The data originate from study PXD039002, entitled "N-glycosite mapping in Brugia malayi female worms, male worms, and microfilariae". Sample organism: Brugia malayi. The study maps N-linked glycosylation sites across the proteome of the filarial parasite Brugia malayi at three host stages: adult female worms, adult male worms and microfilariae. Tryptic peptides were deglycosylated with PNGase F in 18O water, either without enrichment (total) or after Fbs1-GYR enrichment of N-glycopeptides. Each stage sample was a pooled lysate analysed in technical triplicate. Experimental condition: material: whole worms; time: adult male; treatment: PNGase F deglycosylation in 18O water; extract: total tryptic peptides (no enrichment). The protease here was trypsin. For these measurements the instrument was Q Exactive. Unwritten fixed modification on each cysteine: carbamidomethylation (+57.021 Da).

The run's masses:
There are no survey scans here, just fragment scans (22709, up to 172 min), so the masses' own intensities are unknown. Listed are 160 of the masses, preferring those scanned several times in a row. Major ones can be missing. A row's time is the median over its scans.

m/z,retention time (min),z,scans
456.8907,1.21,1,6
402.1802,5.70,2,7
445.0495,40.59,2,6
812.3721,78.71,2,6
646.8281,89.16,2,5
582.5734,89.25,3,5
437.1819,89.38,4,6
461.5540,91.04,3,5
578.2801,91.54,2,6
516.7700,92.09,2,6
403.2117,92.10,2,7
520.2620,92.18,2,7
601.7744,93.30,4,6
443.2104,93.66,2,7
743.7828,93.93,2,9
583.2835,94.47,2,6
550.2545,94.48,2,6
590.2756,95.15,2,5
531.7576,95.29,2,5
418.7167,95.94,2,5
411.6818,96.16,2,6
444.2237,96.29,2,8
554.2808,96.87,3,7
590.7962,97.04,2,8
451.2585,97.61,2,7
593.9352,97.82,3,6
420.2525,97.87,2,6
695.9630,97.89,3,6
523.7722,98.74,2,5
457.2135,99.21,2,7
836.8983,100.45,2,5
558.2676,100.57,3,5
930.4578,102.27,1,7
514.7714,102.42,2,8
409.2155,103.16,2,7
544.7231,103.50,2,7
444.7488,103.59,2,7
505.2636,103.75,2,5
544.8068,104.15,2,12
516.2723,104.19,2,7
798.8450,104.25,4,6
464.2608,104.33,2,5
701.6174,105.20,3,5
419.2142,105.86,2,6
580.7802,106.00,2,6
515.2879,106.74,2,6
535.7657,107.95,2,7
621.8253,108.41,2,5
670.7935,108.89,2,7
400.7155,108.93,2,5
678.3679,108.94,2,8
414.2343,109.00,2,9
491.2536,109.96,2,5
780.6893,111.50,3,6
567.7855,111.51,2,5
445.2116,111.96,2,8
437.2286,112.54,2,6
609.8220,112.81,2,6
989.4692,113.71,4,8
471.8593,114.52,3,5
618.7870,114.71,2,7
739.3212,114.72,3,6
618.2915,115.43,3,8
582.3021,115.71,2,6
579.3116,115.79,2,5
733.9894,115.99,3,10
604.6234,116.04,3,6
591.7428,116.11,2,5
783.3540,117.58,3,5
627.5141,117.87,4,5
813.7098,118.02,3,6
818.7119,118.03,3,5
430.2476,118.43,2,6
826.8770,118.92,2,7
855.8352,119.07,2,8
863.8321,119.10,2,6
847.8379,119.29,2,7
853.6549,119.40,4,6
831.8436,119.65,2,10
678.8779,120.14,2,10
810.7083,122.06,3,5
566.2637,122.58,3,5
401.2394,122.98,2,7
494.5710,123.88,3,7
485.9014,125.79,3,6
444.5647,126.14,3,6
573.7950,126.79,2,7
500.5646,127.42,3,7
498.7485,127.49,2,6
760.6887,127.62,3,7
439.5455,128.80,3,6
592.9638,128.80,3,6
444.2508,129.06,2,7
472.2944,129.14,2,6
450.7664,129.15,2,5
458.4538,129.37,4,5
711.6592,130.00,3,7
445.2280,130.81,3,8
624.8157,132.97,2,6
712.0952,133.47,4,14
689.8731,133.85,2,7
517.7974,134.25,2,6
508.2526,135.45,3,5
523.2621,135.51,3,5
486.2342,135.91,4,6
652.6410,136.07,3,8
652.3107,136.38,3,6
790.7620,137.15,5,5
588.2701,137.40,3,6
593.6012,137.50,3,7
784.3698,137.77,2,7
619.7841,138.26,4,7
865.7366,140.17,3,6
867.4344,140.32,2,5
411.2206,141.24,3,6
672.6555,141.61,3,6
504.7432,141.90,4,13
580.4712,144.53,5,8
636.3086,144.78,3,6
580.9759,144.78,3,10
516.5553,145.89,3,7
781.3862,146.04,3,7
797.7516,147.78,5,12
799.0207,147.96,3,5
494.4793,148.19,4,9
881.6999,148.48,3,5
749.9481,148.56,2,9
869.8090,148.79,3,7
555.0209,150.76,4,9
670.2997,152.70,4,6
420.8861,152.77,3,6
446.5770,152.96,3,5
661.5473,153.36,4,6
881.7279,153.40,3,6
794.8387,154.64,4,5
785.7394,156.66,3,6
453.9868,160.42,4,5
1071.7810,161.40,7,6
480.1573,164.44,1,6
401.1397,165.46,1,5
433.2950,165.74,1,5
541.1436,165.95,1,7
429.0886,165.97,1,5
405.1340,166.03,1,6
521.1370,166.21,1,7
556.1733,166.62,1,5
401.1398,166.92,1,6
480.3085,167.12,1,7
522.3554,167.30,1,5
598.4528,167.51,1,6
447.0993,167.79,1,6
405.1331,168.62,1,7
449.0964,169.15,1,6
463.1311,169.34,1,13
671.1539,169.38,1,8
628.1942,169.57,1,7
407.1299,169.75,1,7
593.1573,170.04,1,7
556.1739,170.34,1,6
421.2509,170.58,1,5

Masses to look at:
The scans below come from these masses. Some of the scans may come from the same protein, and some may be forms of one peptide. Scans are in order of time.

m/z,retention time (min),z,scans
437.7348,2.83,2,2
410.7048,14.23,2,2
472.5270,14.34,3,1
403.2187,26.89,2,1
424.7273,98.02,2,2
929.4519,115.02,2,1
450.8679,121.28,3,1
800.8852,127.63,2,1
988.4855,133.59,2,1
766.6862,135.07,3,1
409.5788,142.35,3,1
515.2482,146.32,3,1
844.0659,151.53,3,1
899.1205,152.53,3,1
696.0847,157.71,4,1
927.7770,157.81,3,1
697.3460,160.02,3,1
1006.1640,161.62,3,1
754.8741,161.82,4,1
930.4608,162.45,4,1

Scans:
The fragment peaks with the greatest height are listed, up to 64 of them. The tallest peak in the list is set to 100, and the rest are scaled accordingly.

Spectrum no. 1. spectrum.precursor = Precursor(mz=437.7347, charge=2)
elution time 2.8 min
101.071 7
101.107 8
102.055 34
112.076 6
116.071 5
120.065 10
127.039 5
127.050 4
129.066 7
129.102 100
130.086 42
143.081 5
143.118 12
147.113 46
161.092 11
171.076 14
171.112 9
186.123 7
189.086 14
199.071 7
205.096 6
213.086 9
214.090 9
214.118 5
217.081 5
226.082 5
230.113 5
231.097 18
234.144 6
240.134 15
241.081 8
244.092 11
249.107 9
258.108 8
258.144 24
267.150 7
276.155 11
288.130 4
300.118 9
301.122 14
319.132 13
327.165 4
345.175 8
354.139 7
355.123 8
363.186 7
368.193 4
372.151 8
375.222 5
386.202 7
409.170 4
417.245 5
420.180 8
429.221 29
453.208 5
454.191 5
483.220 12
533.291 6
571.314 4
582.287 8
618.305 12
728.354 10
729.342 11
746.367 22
Fragment annotation:
- 147.113: y1 +K
- 276.155: y2 +E
- 375.222: y3 +V
- 618.305: y5 +EN
- 746.367: y6 +Q
- 386.202: b3 +KQE
- 728.354: b6 +NVE
- 129.102: y1-H2O
- 130.086: y1-NH3
- 258.144: y2-H2O
- 729.342: y6-NH3
- 240.134: b2-NH3
- 368.193: b3-H2O
- 483.220: b4-NH3
- 582.287: b5-NH3
- 101.107: a1
- 429.221: precursor-NH3²⁺
- 354.139: QEN-H2O internal
- 372.151: QEN internal
- 101.071: immonium Q
- 102.055: immonium E
Proposed peptide: KQENVEK (prob. 99%)
Protein: Calsequestrin (bma-csq-1, A0A0H5SQK7)

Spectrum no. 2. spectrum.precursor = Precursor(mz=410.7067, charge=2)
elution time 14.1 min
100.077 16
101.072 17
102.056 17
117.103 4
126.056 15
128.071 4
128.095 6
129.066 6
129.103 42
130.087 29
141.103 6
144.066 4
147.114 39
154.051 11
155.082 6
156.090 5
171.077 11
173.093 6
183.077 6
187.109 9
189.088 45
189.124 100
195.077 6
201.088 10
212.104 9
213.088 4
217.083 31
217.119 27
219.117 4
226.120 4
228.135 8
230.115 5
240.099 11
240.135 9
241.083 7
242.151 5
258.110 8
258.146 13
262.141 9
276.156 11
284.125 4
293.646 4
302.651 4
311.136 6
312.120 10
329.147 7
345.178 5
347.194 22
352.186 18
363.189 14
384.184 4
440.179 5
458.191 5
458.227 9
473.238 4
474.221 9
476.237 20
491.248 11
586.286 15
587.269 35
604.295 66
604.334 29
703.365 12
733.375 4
Fragment annotation:
- 147.114: y1 +K
- 262.141: y2 +D
- 363.189: y3 +T
- 491.248: y4 +Q
- 604.334: y5 +L
- 733.375: y6 +E
- 217.083: b2 +SE
- 458.227: b4 +LQ
- 129.103: y1-H2O
- 130.087: y1-NH3
- 345.178: y3-H2O
- 473.238: y4-H2O
- 474.221: y4-NH3
- 189.088: a2
- 101.072: immonium Q
- 102.056: immonium E
Proposed peptide: SELQTDK (prob. 98%)
Protein: Bm4637 (Bm4637, A0A1I9GC68)

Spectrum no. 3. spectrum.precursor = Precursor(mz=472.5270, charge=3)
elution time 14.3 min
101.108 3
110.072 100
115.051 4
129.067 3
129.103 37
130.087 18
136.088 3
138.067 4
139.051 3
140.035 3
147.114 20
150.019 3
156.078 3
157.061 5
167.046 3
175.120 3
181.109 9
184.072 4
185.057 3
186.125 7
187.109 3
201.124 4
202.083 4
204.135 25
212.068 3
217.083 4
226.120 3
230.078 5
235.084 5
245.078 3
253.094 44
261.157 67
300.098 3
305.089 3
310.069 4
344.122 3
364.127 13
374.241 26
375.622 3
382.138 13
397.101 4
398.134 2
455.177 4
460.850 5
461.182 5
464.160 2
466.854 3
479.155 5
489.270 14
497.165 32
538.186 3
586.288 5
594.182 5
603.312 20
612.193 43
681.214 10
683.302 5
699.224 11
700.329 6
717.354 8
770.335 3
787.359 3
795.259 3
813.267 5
Fragment annotation: none
Proposed peptide: no reliable match

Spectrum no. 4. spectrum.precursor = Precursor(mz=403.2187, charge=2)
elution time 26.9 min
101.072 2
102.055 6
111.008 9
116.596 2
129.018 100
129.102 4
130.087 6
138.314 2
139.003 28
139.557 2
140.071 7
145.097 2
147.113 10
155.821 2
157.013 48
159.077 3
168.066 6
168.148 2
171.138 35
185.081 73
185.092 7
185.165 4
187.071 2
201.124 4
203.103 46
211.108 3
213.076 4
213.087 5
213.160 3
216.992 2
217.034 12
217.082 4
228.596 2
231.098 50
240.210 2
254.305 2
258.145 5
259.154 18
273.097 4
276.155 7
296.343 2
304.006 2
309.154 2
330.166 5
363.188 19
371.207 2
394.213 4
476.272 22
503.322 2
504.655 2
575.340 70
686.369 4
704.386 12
Fragment annotation:
- 147.113: y1 +K
- 276.155: y2 +E
- 363.188: y3 +S
- 476.272: y4 +L
- 575.340: y5 +V
- 704.386: y6 +E
- 231.098: b2 +TE
- 330.166: b3 +V
- 129.102: y1-H2O
- 130.087: y1-NH3
- 258.145: y2-H2O
- 686.369: y6-H2O
- 213.087: b2-H2O
- 203.103: a2
- 394.213: precursor-H2O²⁺
- 102.055: immonium E
Proposed peptide: TEVLSEK (prob. 99%)
Protein: Calsequestrin (bma-csq-1, A0A0H5SQK7)

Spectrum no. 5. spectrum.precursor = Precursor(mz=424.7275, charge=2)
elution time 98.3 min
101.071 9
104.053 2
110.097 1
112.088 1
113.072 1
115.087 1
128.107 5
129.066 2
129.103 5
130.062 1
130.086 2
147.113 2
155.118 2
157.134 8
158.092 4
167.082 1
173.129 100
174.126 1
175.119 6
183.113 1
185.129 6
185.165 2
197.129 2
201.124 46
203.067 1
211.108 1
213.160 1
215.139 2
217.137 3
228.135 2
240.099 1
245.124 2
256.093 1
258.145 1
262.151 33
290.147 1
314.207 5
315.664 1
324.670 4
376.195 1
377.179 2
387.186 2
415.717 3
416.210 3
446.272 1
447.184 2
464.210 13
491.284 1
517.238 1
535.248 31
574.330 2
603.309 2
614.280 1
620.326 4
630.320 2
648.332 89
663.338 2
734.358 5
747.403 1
Fragment annotation:
- 175.119: y1 +R
- 262.151: y2 +S
- 377.179: y3 +D
- 464.210: y4 +S
- 535.248: y5 +A
- 648.332: y6 +L
- 324.670: y6²⁺
- 747.403: y7 +V
- 201.124: b2 +TV
- 314.207: b3 +L
- 158.092: y1-NH3
- 245.124: y2-NH3
- 447.184: y4-NH3
- 517.238: y5-H2O
- 630.320: y6-H2O
- 315.664: y6-H2O²⁺
- 183.113: b2-H2O
- 173.129: a2
- 416.210: precursor-NH3²⁺
- 157.134: LA-CO internal
- 185.129: LA internal
- 185.165: VL-CO internal
- 203.067: SD internal
- 213.160: VL internal
- 387.186: LASD internal
- 112.088: immonium R-NH3
Proposed peptide: TVLASDSR (prob. 99%)
Protein: Calsequestrin (bma-csq-1, A0A0H5SQK7)

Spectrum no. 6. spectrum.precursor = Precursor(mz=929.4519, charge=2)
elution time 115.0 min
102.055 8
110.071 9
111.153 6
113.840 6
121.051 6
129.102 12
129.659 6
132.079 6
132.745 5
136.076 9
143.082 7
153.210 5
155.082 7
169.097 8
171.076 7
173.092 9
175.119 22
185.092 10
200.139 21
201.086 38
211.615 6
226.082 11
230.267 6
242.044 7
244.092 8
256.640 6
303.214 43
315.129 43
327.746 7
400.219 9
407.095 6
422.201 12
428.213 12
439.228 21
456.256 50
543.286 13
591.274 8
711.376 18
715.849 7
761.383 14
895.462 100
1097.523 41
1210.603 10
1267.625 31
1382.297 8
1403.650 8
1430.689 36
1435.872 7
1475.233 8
Fragment annotation:
- 175.119: y1 +R
- 456.256: y4 +PPS
- 543.286: y5 +S
- 711.376: y7 +PA
- 895.462: y9 +PS
- 1097.523: y11 +SD
- 1210.603: y12 +I
- 1267.625: y13 +G
- 1430.689: y14 +Y
- 715.849: y14²⁺
- 201.086: b2 +AE
- 315.129: b3 +N
- 428.213: b4 +I
- 591.274: b5 +Y
- 761.383: b7 +GI
- 439.228: y4-NH3
- 173.092: a2
- 400.219: a4
- 169.097: PA internal
- 185.092: PS internal
- 226.082: EN-H2O internal
- 244.092: EN internal
- 102.055: immonium E
- 136.076: immonium Y
Proposed peptide: AENIYGISDPSPASPPSR (prob. 99%)
Protein: Immunoglobulin I-set domain containing protein (Bm2092, A0A4E9FFJ6)

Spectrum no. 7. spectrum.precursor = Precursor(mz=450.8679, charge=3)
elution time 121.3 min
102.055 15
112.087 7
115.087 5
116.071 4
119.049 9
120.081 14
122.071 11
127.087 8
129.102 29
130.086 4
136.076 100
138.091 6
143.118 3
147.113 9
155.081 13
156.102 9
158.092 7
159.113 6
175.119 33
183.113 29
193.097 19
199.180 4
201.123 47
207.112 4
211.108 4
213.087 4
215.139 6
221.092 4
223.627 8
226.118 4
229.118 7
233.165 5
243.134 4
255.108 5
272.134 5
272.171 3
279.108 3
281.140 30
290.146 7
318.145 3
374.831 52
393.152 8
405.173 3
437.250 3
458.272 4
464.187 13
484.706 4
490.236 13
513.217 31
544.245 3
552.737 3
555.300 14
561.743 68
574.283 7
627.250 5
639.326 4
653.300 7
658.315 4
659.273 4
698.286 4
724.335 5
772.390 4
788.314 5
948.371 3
Fragment annotation:
- 175.119: y1 +R
- 290.146: y2 +D
- 223.627: y3²⁺ +R
- 281.140: y4²⁺ +D
- 484.706: y7²⁺ +YED
- 513.217: y8²⁺ +G
- 561.743: y9²⁺ +P
- 374.831: y9³⁺
- 229.118: b2 +EV
- 158.092: y1-NH3
- 272.134: y2-H2O
- 544.245: y4-NH3
- 659.273: y5-NH3
- 788.314: y6-NH3
- 552.737: y9-H2O²⁺
- 211.108: b2-H2O
- 102.055: a1
- 201.123: a2
- 127.087: PG-CO internal
- 155.081: PG internal
- 193.097: GY-CO internal
- 221.092: GY internal
- 318.145: PGY internal
- 112.087: immonium R-NH3
- 136.076: immonium Y
Proposed peptide: EVPGYEDDRDR (prob. 99%)
Protein: Immunoglobulin I-set domain containing protein (Bm2092, A0A4E9FFJ6)

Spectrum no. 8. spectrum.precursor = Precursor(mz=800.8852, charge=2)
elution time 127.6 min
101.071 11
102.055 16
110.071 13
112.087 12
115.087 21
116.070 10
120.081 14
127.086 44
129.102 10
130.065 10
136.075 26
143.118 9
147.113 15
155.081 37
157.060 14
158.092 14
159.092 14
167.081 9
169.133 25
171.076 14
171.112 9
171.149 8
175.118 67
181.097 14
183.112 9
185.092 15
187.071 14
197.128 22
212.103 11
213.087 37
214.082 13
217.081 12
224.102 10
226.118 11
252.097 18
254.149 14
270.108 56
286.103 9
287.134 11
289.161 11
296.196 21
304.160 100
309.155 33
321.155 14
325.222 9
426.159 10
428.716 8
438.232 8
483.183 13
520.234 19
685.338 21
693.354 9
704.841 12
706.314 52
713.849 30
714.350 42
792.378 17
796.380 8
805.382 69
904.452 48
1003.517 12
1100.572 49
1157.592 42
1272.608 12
Fragment annotation:
- 175.118: y1 +R
- 304.160: y2 +E
- 520.234: y4 +TD
- 706.314: y5 +W
- 805.382: y6 +V
- 904.452: y7 +V
- 1003.517: y8 +V
- 1100.572: y9 +P
- 1157.592: y10 +G
- 1272.608: y11 +D
- 685.338: y12²⁺ +P
- 713.849: y13²⁺ +G
- 796.380: b9
- 158.092: y1-NH3
- 287.134: y2-NH3
- 704.841: y13-H2O²⁺
- 157.060: b2-H2O
- 214.082: b3-H2O
- 426.159: b5-H2O
- 483.183: b6-H2O
- 127.086: GP-CO internal
- 155.081: GP internal
- 169.133: PV-CO internal
- 185.092: PD-CO internal
- 197.128: PV internal
- 213.087: PD internal
- 217.081: TD internal
- 254.149: GPV internal
- 270.108: GPD internal
- 296.196: PVV internal
- 102.055: immonium E
- 112.087: immonium R-NH3
- 159.092: immonium W
- 714.350: y13²⁺+i
Proposed peptide: SSGPDGPVVVWTDER (prob. 99%)
Protein: Immunoglobulin I-set domain containing protein (Bm2092, A0A4E9FFJ6)

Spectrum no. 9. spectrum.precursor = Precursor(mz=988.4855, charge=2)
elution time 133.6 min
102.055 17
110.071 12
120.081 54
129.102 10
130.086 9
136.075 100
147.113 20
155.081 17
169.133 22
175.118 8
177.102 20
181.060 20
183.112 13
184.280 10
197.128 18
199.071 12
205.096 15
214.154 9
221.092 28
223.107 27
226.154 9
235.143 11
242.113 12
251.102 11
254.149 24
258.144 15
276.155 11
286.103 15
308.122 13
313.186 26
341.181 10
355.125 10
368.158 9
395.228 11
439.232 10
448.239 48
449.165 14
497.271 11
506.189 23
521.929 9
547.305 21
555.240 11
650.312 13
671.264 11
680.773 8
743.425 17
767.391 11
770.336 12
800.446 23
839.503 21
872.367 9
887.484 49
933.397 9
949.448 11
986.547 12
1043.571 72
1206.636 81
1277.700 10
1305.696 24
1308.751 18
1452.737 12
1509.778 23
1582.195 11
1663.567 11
Fragment annotation:
- 147.113: y1 +K
- 276.155: y2 +E
- 448.239: y4 +TA
- 547.305: y5 +V
- 743.425: y7 +PV
- 800.446: y8 +G
- 887.484: y9 +S
- 986.547: y10 +V
- 1043.571: y11 +G
- 1206.636: y12 +Y
- 1305.696: y13 +V
- 1509.778: y15 +GF
- 671.264: b6
- 770.336: b7 +V
- 933.397: b8 +Y
- 129.102: y1-H2O
- 130.086: y1-NH3
- 258.144: y2-H2O
- 199.071: b2-H2O
- 286.103: b3-H2O
- 449.165: b4-H2O
- 506.189: b5-H2O
- 102.055: a1
- 155.081: GP internal
- 169.133: PV-CO internal
- 177.102: GF-CO internal
- 197.128: PV internal
- 205.096: GF internal
- 221.092: YG internal
- 223.107: SY-CO internal
- 242.113: SGP internal
- 251.102: SY internal
- 254.149: GPV internal
- 308.122: SYG internal
- 341.181: VSGP internal
- 368.158: YGF internal
- 120.081: immonium F
- 136.075: immonium Y
Proposed peptide: ESSYGFVYGVSGPVVTAEK (prob. 99%)
Protein: H(+)-transporting two-sector ATPase (bma-vha-13, A0A0J9XZN0)

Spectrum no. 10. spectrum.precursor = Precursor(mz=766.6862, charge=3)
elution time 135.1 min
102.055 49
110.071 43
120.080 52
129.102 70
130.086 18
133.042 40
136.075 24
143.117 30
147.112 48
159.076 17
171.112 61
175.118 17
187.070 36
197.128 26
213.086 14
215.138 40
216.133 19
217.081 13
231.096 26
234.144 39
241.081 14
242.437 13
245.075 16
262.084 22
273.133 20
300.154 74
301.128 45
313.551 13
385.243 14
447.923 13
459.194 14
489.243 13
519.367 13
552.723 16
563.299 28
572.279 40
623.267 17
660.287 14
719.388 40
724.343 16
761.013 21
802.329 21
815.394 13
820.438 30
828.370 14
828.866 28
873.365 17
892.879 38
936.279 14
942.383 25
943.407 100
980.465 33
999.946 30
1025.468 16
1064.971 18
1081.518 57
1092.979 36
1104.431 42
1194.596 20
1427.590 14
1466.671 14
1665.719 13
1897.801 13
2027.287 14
Fragment annotation:
- 147.112: y1 +K
- 234.144: y2 +S
- 724.343: y6
- 1025.468: y9 +TEA
- 828.370: y14²⁺
- 892.879: y15²⁺ +E
- 943.407: y16²⁺ +T
- 999.946: y17²⁺ +I
- 1092.979: y19²⁺ +GE
- 171.112: b2 +LG
- 300.154: b3 +E
- 129.102: y1-H2O
- 130.086: y1-NH3
- 216.133: y2-H2O
- 143.117: a2
- 761.013: precursor-NH3³⁺
- 102.055: immonium E
- 120.080: immonium F
Proposed peptide: LGEITEEDEEKTEADEFVSK (prob. 99%)
Protein: Immunoglobulin I-set domain containing protein (Bm2092, A0A4E9FFJ6)

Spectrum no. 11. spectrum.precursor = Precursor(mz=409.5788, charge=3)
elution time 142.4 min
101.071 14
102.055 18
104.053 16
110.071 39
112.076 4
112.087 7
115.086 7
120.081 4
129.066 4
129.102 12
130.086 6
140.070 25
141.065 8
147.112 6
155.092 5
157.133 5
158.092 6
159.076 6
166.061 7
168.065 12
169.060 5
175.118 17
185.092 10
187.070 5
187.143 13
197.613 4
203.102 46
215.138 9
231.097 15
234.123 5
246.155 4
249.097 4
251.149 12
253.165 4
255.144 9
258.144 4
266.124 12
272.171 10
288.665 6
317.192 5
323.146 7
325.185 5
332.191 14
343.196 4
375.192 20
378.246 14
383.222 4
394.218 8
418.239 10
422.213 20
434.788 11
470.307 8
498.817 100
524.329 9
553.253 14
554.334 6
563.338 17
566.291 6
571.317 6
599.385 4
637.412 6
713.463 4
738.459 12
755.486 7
Fragment annotation:
- 175.118: y1 +R
- 272.171: y2 +P
- 755.486: y6
- 378.246: y6²⁺
- 434.788: y7²⁺ +I
- 470.307: y8²⁺ +A
- 498.817: y9²⁺ +G
- 563.338: y10²⁺ +E
- 231.097: b2 +TE
- 158.092: y1-NH3
- 255.144: y2-NH3
- 524.329: y4-NH3
- 637.412: y5-NH3
- 738.459: y6-NH3
- 554.334: y10-H2O²⁺
- 203.102: a2
- 101.071: GA-CO internal
- 129.066: GA internal
- 159.076: EG-CO internal
- 169.060: EG-H2O internal
- 187.070: EG internal
- 187.143: IT-CO internal
- 215.138: IT internal
- 343.196: GAIT internal
- 102.055: immonium E
- 112.087: immonium R-NH3
Proposed peptide: TEGAITIIRPR (prob. 99%)
Protein: Immunoglobulin I-set domain containing protein (Bm2092, A0A4E9FFJ6)

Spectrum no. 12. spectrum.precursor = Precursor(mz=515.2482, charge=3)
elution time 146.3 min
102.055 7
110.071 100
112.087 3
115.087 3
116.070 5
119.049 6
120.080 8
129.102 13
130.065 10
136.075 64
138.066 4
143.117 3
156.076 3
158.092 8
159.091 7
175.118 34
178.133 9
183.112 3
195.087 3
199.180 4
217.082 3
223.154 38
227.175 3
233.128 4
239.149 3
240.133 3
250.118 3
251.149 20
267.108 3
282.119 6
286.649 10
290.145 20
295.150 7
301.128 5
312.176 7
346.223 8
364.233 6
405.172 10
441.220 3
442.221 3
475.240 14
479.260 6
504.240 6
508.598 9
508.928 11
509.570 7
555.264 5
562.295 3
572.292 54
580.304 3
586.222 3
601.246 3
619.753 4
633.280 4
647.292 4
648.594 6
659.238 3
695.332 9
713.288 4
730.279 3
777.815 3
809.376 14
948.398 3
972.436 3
Fragment annotation:
- 175.118: y1 +R
- 312.176: y2 +H
- 475.240: y3 +Y
- 572.292: y4 +P
- 286.649: y4²⁺
- 647.292: y10²⁺
- 251.149: b2 +HI
- 364.233: b3 +I
- 479.260: b4 +D
- 240.133: b4²⁺
- 580.304: b5 +T
- 695.332: b6 +D
- 809.376: b7 +N
- 972.436: b8 +Y
- 158.092: y1-NH3
- 295.150: y2-NH3
- 555.264: y4-NH3
- 346.223: b3-H2O
- 562.295: b5-H2O
- 223.154: a2
- 509.570: precursor-NH3³⁺
- 199.180: II-CO internal
- 217.082: DT internal
- 227.175: II internal
- 301.128: YH internal
- 110.071: immonium H
- 112.087: immonium R-NH3
- 136.075: immonium Y
Proposed peptide: HIIDTDNYPYHR (prob. 99%)
Protein: C2 domain containing protein (A0A8L7T8T2)

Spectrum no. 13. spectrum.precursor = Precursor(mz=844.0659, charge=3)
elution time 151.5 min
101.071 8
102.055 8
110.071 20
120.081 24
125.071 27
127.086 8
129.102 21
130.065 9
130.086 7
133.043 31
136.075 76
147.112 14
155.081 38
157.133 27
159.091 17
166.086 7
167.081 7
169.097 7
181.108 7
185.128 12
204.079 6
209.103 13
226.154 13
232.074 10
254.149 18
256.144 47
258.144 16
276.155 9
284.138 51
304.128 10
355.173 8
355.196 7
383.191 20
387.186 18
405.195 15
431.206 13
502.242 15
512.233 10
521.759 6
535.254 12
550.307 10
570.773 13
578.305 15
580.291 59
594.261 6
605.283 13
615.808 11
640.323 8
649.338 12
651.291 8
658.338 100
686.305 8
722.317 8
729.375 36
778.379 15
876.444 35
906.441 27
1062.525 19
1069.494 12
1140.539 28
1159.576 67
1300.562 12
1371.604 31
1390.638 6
Fragment annotation:
- 147.112: y1 +K
- 276.155: y2 +E
- 405.195: y3 +E
- 658.338: y6 +PGV
- 729.375: y7 +A
- 876.444: y8 +F
- 1062.525: y9 +W
- 1159.576: y10 +P
- 580.291: y10²⁺
- 615.808: y11²⁺ +A
- 1390.638: y12 +C
- 185.128: b2 +AL
- 578.305: b6
- 649.338: b7 +A
- 778.379: b8 +E
- 906.441: b9 +Q
- 1069.494: b10 +Y
- 535.254: b10²⁺
- 1140.539: b11 +A
- 570.773: b11²⁺
- 1300.562: b12 +C
- 1371.604: b13 +A
- 686.305: b13²⁺
- 129.102: y1-H2O
- 130.086: y1-NH3
- 258.144: y2-H2O
- 387.186: y3-H2O
- 640.323: y6-H2O
- 157.133: a2
- 550.307: a6
- 127.086: PG-CO internal
- 155.081: PG internal
- 169.097: AP internal
- 181.108: AH-CO internal
- 204.079: AC-CO internal
- 209.103: AH internal
- 232.074: AC internal
- 254.149: PGV internal
- 256.144: PW-CO internal
- 284.138: PW internal
- 355.173: APW internal
- 383.191: PGVE internal
- 431.206: PWF internal
- 502.242: APWF internal
- 512.233: PGVEE internal
- 101.071: immonium Q
- 102.055: immonium E
- 110.071: immonium H
- 120.081: immonium F
- 133.043: immonium C(cam)
- 136.075: immonium Y
- 159.091: immonium W
Proposed peptide: ALGQAHAEQYACAPWFAPGVEEK (prob. 99%)
Protein: Immunoglobulin I-set domain containing protein (Bm2092, A0A4E9FFJ6)

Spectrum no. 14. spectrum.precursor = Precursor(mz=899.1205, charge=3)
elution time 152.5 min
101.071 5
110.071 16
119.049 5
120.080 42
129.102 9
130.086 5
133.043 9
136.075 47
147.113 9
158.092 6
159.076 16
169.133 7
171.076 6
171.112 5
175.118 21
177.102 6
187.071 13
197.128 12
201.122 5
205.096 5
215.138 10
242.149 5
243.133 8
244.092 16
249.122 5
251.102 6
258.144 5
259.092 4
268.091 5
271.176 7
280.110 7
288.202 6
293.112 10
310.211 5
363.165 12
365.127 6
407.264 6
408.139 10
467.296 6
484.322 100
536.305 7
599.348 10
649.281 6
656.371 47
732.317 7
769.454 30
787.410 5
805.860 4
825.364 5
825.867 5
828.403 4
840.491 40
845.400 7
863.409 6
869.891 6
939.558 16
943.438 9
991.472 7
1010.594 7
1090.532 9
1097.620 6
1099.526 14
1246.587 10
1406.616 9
Fragment annotation:
- 175.118: y1 +R
- 288.202: y2 +L
- 484.322: y4 +PV
- 599.348: y5 +D
- 656.371: y6 +G
- 769.454: y7 +I
- 840.491: y8 +A
- 939.558: y9 +V
- 1010.594: y10 +A
- 1097.620: y11 +S
- 243.133: b2 +LE
- 649.281: b6
- 863.409: b8 +TI
- 991.472: b9 +Q
- 1090.532: b10 +V
- 158.092: y1-NH3
- 271.176: y2-NH3
- 467.296: y4-NH3
- 732.317: b7-H2O
- 845.400: b8-H2O
- 215.138: a2
- 159.076: SA internal
- 169.133: PV-CO internal
- 171.112: AV internal
- 187.071: EG internal
- 197.128: PV internal
- 242.149: IQ internal
- 258.144: SAV internal
- 293.112: YE internal
- 310.211: PVL internal
- 408.139: YED internal
- 101.071: immonium Q
- 136.075: immonium Y
Proposed peptide: LEGDYATIQVYEDTSAVAIGDPVLR (prob. 99%)
Protein: H(+)-transporting two-sector ATPase (bma-vha-13, A0A0J9XZN0)

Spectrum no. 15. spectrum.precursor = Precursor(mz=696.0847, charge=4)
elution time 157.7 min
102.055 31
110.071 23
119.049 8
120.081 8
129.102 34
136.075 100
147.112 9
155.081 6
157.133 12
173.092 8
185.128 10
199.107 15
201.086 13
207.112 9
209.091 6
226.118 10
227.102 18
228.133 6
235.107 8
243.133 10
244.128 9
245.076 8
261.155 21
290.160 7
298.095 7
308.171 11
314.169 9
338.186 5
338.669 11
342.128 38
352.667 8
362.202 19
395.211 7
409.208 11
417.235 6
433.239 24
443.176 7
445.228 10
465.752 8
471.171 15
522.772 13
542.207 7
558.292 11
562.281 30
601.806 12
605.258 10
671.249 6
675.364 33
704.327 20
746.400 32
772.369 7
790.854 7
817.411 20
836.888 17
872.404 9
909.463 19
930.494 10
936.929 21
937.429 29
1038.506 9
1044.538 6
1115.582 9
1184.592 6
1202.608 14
Fragment annotation:
- 147.112: y1 +K
- 261.155: y2 +N
- 362.202: y3 +T
- 433.239: y4 +A
- 562.281: y5 +E
- 675.364: y6 +L
- 338.186: y6²⁺
- 746.400: y7 +A
- 909.463: y8 +Y
- 1038.506: y9 +E
- 308.171: b3 +GIH
- 445.228: b4 +H
- 605.258: b5 +C
- 704.327: b6 +V
- 352.667: b6²⁺
- 817.411: b7 +I
- 409.208: b7²⁺
- 930.494: b8 +L
- 465.752: b8²⁺
- 1044.538: b9 +N
- 522.772: b9²⁺
- 1115.582: b10 +A
- 558.292: b10²⁺
- 1202.608: b11 +S
- 601.806: b11²⁺
- 772.369: b14²⁺ +PED
- 836.888: b15²⁺ +E
- 872.404: b16²⁺ +A
- 936.929: b17²⁺ +E
- 129.102: y1-H2O
- 244.128: y2-NH3
- 173.092: y3-NH3²⁺
- 290.160: b3-H2O
- 1184.592: b11-H2O
- 417.235: a4
- 157.133: AL-CO internal
- 185.128: AL internal
- 199.107: PE-CO internal
- 201.086: EA internal
- 207.112: YA-CO internal
- 209.091: PE-H2O internal
- 227.102: PE internal
- 228.133: LN internal
- 235.107: YA internal
- 243.133: LE internal
- 245.076: ED internal
- 298.095: HC internal
- 314.169: ALE internal
- 342.128: PED internal
- 471.171: PEDE internal
- 542.207: PEDEA internal
- 671.249: PEDEAE internal
- 102.055: immonium E
- 110.071: immonium H
- 136.075: immonium Y
- 937.429: b17²⁺+i
Proposed peptide: GIHHCVILNASPEDEAEYALEATNK (prob. 99%)
Protein: Immunoglobulin I-set domain containing protein (Bm2092, A0A4E9FFJ6)

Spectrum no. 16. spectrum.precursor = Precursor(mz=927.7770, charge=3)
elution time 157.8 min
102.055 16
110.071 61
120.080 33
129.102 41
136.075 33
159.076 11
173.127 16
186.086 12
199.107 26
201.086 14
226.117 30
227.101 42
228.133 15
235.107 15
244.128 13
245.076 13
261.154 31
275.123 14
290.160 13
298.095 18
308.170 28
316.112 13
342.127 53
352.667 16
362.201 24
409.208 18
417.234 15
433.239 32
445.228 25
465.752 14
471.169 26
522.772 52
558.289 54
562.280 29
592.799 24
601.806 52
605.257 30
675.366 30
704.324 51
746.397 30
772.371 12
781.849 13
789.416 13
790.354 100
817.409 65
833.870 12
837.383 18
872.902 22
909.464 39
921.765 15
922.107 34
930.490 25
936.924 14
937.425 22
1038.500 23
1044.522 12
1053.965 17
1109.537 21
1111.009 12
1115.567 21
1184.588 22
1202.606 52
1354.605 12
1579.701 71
Same neutral mass as scan 15, in a different charge state and at about the same time. Recurring here: that scan's y2, y3, y4, y5, y6, y7, y8 and y9.
Fragment annotation:
- 261.154: y2 +NK
- 362.201: y3 +T
- 433.239: y4 +A
- 562.280: y5 +E
- 675.366: y6 +L
- 746.397: y7 +A
- 909.464: y8 +Y
- 1038.500: y9 +E
- 1109.537: y10 +A
- 1579.701: y14
- 790.354: y14²⁺
- 833.870: y15²⁺ +S
- 308.170: b3 +GIH
- 445.228: b4 +H
- 605.257: b5 +C
- 704.324: b6 +V
- 352.667: b6²⁺
- 817.409: b7 +I
- 409.208: b7²⁺
- 930.490: b8 +L
- 465.752: b8²⁺
- 1044.522: b9 +N
- 522.772: b9²⁺
- 1115.567: b10 +A
- 558.289: b10²⁺
- 1202.606: b11 +S
- 601.806: b11²⁺
- 772.371: b14²⁺ +PED
- 936.924: b17²⁺ +EAE
- 1053.965: b19²⁺ +YA
- 129.102: y1-H2O
- 244.128: y2-NH3
- 781.849: y14-NH3²⁺
- 290.160: b3-H2O
- 1184.588: b11-H2O
- 592.799: b11-H2O²⁺
- 417.234: a4
- 789.416: a7
- 921.765: precursor-H2O³⁺
- 159.076: AS internal
- 186.086: NA internal
- 199.107: PE-CO internal
- 201.086: EA internal
- 227.101: PE internal
- 228.133: LN internal
- 235.107: YA internal
- 245.076: ED internal
- 275.123: HH internal
- 298.095: HC internal
- 316.112: DEA internal
- 342.127: PED internal
- 471.169: PEDE internal
- 102.055: immonium E
- 110.071: immonium H
- 136.075: immonium Y
- 922.107: precursor-H2O³⁺+i
- 937.425: b17²⁺+i
Proposed peptide: GIHHCVILNASPEDEAEYALEATNK (prob. 99%)
Protein: Immunoglobulin I-set domain containing protein (Bm2092, A0A4E9FFJ6)

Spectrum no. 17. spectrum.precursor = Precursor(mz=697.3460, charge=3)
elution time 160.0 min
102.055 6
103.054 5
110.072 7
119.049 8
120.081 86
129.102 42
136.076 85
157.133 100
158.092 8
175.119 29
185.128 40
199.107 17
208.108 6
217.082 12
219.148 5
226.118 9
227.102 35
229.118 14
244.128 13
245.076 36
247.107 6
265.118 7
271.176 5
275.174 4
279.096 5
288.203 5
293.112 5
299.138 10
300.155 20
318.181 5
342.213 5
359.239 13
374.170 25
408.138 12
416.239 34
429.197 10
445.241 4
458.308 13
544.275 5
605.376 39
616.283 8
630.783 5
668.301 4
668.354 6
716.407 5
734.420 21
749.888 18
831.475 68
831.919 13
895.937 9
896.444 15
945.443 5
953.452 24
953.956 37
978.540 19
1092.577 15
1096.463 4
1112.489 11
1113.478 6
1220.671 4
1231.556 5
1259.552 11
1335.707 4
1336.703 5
Fragment annotation:
- 175.119: y1 +R
- 288.203: y2 +L
- 359.239: y3 +A
- 458.308: y4 +V
- 605.376: y5 +F
- 734.420: y6 +E
- 831.475: y7 +P
- 416.239: y7²⁺
- 978.540: y8 +F
- 1092.577: y9 +N
- 1220.671: y10 +K
- 1335.707: y11 +D
- 668.354: y11²⁺
- 749.888: y12²⁺ +Y
- 895.937: y14²⁺ +EY
- 953.452: y15²⁺ +D
- 185.128: b2 +AL
- 300.155: b3 +D
- 429.197: b4 +E
- 1112.489: b9
- 1259.552: b10 +F
- 158.092: y1-NH3
- 271.176: y2-NH3
- 342.213: y3-NH3
- 716.407: y6-H2O
- 157.133: a2
- 1231.556: a10
- 199.107: PE-CO internal
- 217.082: DE-CO internal
- 227.102: PE internal
- 229.118: LD internal
- 244.128: DK internal
- 245.076: DE internal
- 265.118: EY-CO internal
- 279.096: YD internal
- 293.112: EY internal
- 318.181: FVA internal
- 374.170: FPE internal
- 408.138: DEY internal
- 544.275: PEFVA internal
- 102.055: immonium E
- 120.081: immonium F
- 136.076: immonium Y
- 896.444: y14²⁺+i
- 953.956: y15²⁺+i
- 1336.703: y11+i
Proposed peptide: ALDEYYDKNFPEFVALR (prob. 99%)
Protein: H(+)-transporting two-sector ATPase (bma-vha-13, A0A0J9XZN0)

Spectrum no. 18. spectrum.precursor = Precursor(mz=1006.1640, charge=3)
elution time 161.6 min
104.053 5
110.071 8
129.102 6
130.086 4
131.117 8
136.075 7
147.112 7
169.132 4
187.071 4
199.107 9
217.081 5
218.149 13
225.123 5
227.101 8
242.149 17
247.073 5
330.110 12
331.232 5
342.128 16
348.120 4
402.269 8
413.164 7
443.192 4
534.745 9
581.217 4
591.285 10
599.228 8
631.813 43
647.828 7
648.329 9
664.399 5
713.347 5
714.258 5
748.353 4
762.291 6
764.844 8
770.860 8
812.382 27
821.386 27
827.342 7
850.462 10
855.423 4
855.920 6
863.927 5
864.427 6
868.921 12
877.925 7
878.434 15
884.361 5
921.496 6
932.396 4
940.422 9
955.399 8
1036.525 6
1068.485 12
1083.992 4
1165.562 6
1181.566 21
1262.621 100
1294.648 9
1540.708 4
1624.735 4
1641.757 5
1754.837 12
Fragment annotation:
- 147.112: y1 +K
- 218.149: y2 +A
- 331.232: y3 +I
- 402.269: y4 +A
- 664.399: y6 +YV
- 850.462: y8 +GE
- 921.496: y9 +A
- 1036.525: y10 +D
- 1165.562: y11 +E
- 1262.621: y12 +P
- 631.813: y12²⁺
- 242.149: b2 +IQ
- 884.361: b9
- 955.399: b10 +A
- 1068.485: b11 +I
- 534.745: b11²⁺
- 1181.566: b12 +I
- 591.285: b12²⁺
- 1294.648: b13 +I
- 647.828: b13²⁺
- 713.347: b14²⁺ +M
- 1540.708: b15 +D
- 770.860: b15²⁺
- 1641.757: b16 +T
- 821.386: b16²⁺
- 1754.837: b17 +L
- 877.925: b17²⁺
- 129.102: y1-H2O
- 130.086: y1-NH3
- 225.123: b2-NH3
- 1624.735: b16-NH3
- 812.382: b16-H2O²⁺
- 868.921: b17-H2O²⁺
- 187.071: DA internal
- 199.107: PE-CO internal
- 217.081: DT internal
- 227.101: PE internal
- 247.073: MD internal
- 330.110: MDT-H2O internal
- 342.128: PED internal
- 348.120: MDT internal
- 413.164: PEDA internal
- 599.228: PEDAGE internal
- 104.053: immonium M
- 110.071: immonium H
- 136.075: immonium Y
- 648.329: b13²⁺+i
- 878.434: b17²⁺+i
Proposed peptide: IQSCGGGSHAIIIMDTLPEDAGEYVAIAK (prob. 99%)
Protein: Immunoglobulin I-set domain containing protein (Bm2092, A0A4E9FFJ6)

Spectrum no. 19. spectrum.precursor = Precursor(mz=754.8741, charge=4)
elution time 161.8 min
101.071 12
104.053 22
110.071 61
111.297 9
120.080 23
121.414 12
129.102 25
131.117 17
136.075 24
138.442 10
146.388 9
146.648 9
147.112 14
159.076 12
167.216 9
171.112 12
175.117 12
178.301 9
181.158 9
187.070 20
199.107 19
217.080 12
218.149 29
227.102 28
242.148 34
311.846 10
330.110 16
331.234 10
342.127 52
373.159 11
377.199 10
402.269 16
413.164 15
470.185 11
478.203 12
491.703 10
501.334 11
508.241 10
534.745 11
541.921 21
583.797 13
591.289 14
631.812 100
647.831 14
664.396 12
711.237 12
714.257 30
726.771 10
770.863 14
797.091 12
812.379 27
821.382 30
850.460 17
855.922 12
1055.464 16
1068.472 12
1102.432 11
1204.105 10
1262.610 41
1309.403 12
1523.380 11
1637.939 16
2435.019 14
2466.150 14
The same neutral mass as scan 18, at another charge and at about the same time. Shared peaks include scan 18's y1, y2, y3, y4, y6, y8, y12 and y12²⁺.
Fragment annotation:
- 147.112: y1 +K
- 218.149: y2 +A
- 331.234: y3 +I
- 402.269: y4 +A
- 501.334: y5 +V
- 664.396: y6 +Y
- 850.460: y8 +GE
- 1262.610: y12
- 631.812: y12²⁺
- 242.148: b2 +IQ
- 478.203: b10²⁺
- 1068.472: b11 +I
- 534.745: b11²⁺
- 591.289: b12²⁺ +I
- 647.831: b13²⁺ +I
- 770.863: b15²⁺ +MD
- 821.382: b16²⁺ +T
- 129.102: y1-H2O
- 812.379: b16-H2O²⁺
- 159.076: DA-CO internal
- 171.112: VA internal
- 187.070: DA internal
- 199.107: PE-CO internal
- 217.080: DT internal
- 227.102: PE internal
- 342.127: PED internal
- 413.164: PEDA internal
- 470.185: PEDAG internal
- 101.071: immonium Q
- 104.053: immonium M
- 110.071: immonium H
- 136.075: immonium Y
Proposed peptide: IQSCGGGSHAIIIMDTLPEDAGEYVAIAK (prob. 99%)
Protein: Immunoglobulin I-set domain containing protein (Bm2092, A0A4E9FFJ6)

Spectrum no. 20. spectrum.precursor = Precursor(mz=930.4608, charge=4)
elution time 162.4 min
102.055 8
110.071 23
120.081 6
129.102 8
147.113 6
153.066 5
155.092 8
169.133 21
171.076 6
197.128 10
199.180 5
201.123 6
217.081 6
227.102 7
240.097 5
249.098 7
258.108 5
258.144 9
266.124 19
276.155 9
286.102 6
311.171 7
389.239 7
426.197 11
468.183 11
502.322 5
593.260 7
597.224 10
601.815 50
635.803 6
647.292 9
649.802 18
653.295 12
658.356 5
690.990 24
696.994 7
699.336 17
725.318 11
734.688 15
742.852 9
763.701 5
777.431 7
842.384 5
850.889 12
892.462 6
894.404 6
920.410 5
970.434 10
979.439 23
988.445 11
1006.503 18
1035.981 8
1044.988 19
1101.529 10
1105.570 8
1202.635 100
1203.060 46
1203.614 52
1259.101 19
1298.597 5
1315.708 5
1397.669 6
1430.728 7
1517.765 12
Fragment annotation:
- 147.113: y1 +K
- 276.155: y2 +E
- 389.239: y3 +I
- 502.322: y4 +L
- 777.431: y7 +TSS
- 892.462: y8 +D
- 1006.503: y9 +N
- 1105.570: y10 +V
- 601.815: y11²⁺ +P
- 1315.708: y12 +I
- 658.356: y12²⁺
- 1430.728: y13 +D
- 1517.765: y14 +S
- 266.124: b2 +HQ
- 468.183: b4 +SD
- 597.224: b5 +E
- 725.318: b6 +K
- 593.260: b10²⁺
- 1298.597: b11 +I
- 649.802: b11²⁺
- 1397.669: b12 +V
- 699.336: b12²⁺
- 742.852: b13²⁺ +S
- 850.889: b15²⁺ +SE
- 894.404: b16²⁺ +S
- 988.445: b18²⁺ +ST
- 1044.988: b19²⁺ +L
- 696.994: b19³⁺
- 1101.529: b20²⁺ +I
- 734.688: b20³⁺
- 763.701: b21³⁺ +S
- 1259.101: b23²⁺ +DI
- 129.102: y1-H2O
- 258.144: y2-H2O
- 249.098: b2-NH3
- 842.384: b15-NH3²⁺
- 979.439: b18-H2O²⁺
- 1035.981: b19-H2O²⁺
- 169.133: PV-CO internal
- 197.128: PV internal
- 201.123: IS internal
- 217.081: ES internal
- 227.102: PE internal
- 311.171: PVN internal
- 426.197: PVND internal
- 102.055: immonium E
- 110.071: immonium H
- 120.081: immonium F
Proposed peptide: HQSDEKPESFIVSSESSTLISDIPVNDTSSLIEK (prob. 99%)
Protein: Bm4637 (Bm4637, A0A1I9GC68)

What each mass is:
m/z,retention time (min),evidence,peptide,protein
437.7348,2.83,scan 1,KQENVEK,bma-csq-1
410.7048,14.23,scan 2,SELQTDK,Bm4637 (A0A1I9GC68)
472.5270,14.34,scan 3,no label,-
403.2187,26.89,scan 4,TEVLSEK,bma-csq-1
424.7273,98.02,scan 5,TVLASDSR,bma-csq-1
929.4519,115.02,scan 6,AENIYGISDPSPASPPSR,Immunoglobulin I-set domain containing protein (A0A4E9FFJ6)
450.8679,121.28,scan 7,EVPGYEDDRDR,Immunoglobulin I-set domain containing protein (A0A4E9FFJ6)
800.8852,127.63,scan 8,SSGPDGPVVVWTDER,Immunoglobulin I-set domain containing protein (A0A4E9FFJ6)
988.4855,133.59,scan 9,ESSYGFVYGVSGPVVTAEK,bma-vha-13
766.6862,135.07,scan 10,LGEITEEDEEKTEADEFVSK,Immunoglobulin I-set domain containing protein (A0A4E9FFJ6)
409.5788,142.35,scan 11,TEGAITIIRPR,Immunoglobulin I-set domain containing protein (A0A4E9FFJ6)
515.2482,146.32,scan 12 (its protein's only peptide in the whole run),HIIDTDNYPYHR,C2 domain containing protein (A0A8L7T8T2) (rests on one peptide)
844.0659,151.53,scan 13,ALGQAHAEQYACAPWFAPGVEEK,Immunoglobulin I-set domain containing protein (A0A4E9FFJ6)
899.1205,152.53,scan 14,LEGDYATIQVYEDTSAVAIGDPVLR,bma-vha-13
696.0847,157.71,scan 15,GIHHCVILNASPEDEAEYALEATNK,Immunoglobulin I-set domain containing protein (A0A4E9FFJ6)
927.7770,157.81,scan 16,GIHHCVILNASPEDEAEYALEATNK,Immunoglobulin I-set domain containing protein (A0A4E9FFJ6)
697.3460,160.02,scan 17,ALDEYYDKNFPEFVALR,bma-vha-13
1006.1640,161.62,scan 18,IQSCGGGSHAIIIMDTLPEDAGEYVAIAK,Immunoglobulin I-set domain containing protein (A0A4E9FFJ6)
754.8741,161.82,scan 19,IQSCGGGSHAIIIMDTLPEDAGEYVAIAK,Immunoglobulin I-set domain containing protein (A0A4E9FFJ6)
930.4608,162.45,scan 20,HQSDEKPESFIVSSESSTLISDIPVNDTSSLIEK,Bm4637 (A0A1I9GC68)

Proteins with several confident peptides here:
- Scans 1, 4 and 5: 3 peptides of Calsequestrin (bma-csq-1, A0A0H5SQK7). These scans cover residues 45-51, 56-63 and 112-118 of its 419 residues.
- Scans 2 and 20: 2 peptides of Bm4637 (Bm4637, A0A1I9GC68). These scans cover residues 566-572 and 863-896 of its 1531 residues.
- Scans 6, 7, 8, 10, 11, 13, 15, 16, 18 and 19: 8 peptides of Immunoglobulin I-set domain containing protein (Bm2092, A0A4E9FFJ6). These scans cover residues 5721-5760, 5766-5787, 5842-5870, 5996-6013, 6039-6061 and 7237-7256 of its 7570 residues.
- Scans 9, 14 and 17: 3 peptides of H(+)-transporting two-sector ATPase (bma-vha-13, A0A0J9XZN0). These scans cover residues 13-31, 55-79 and 458-474 of its 615 residues.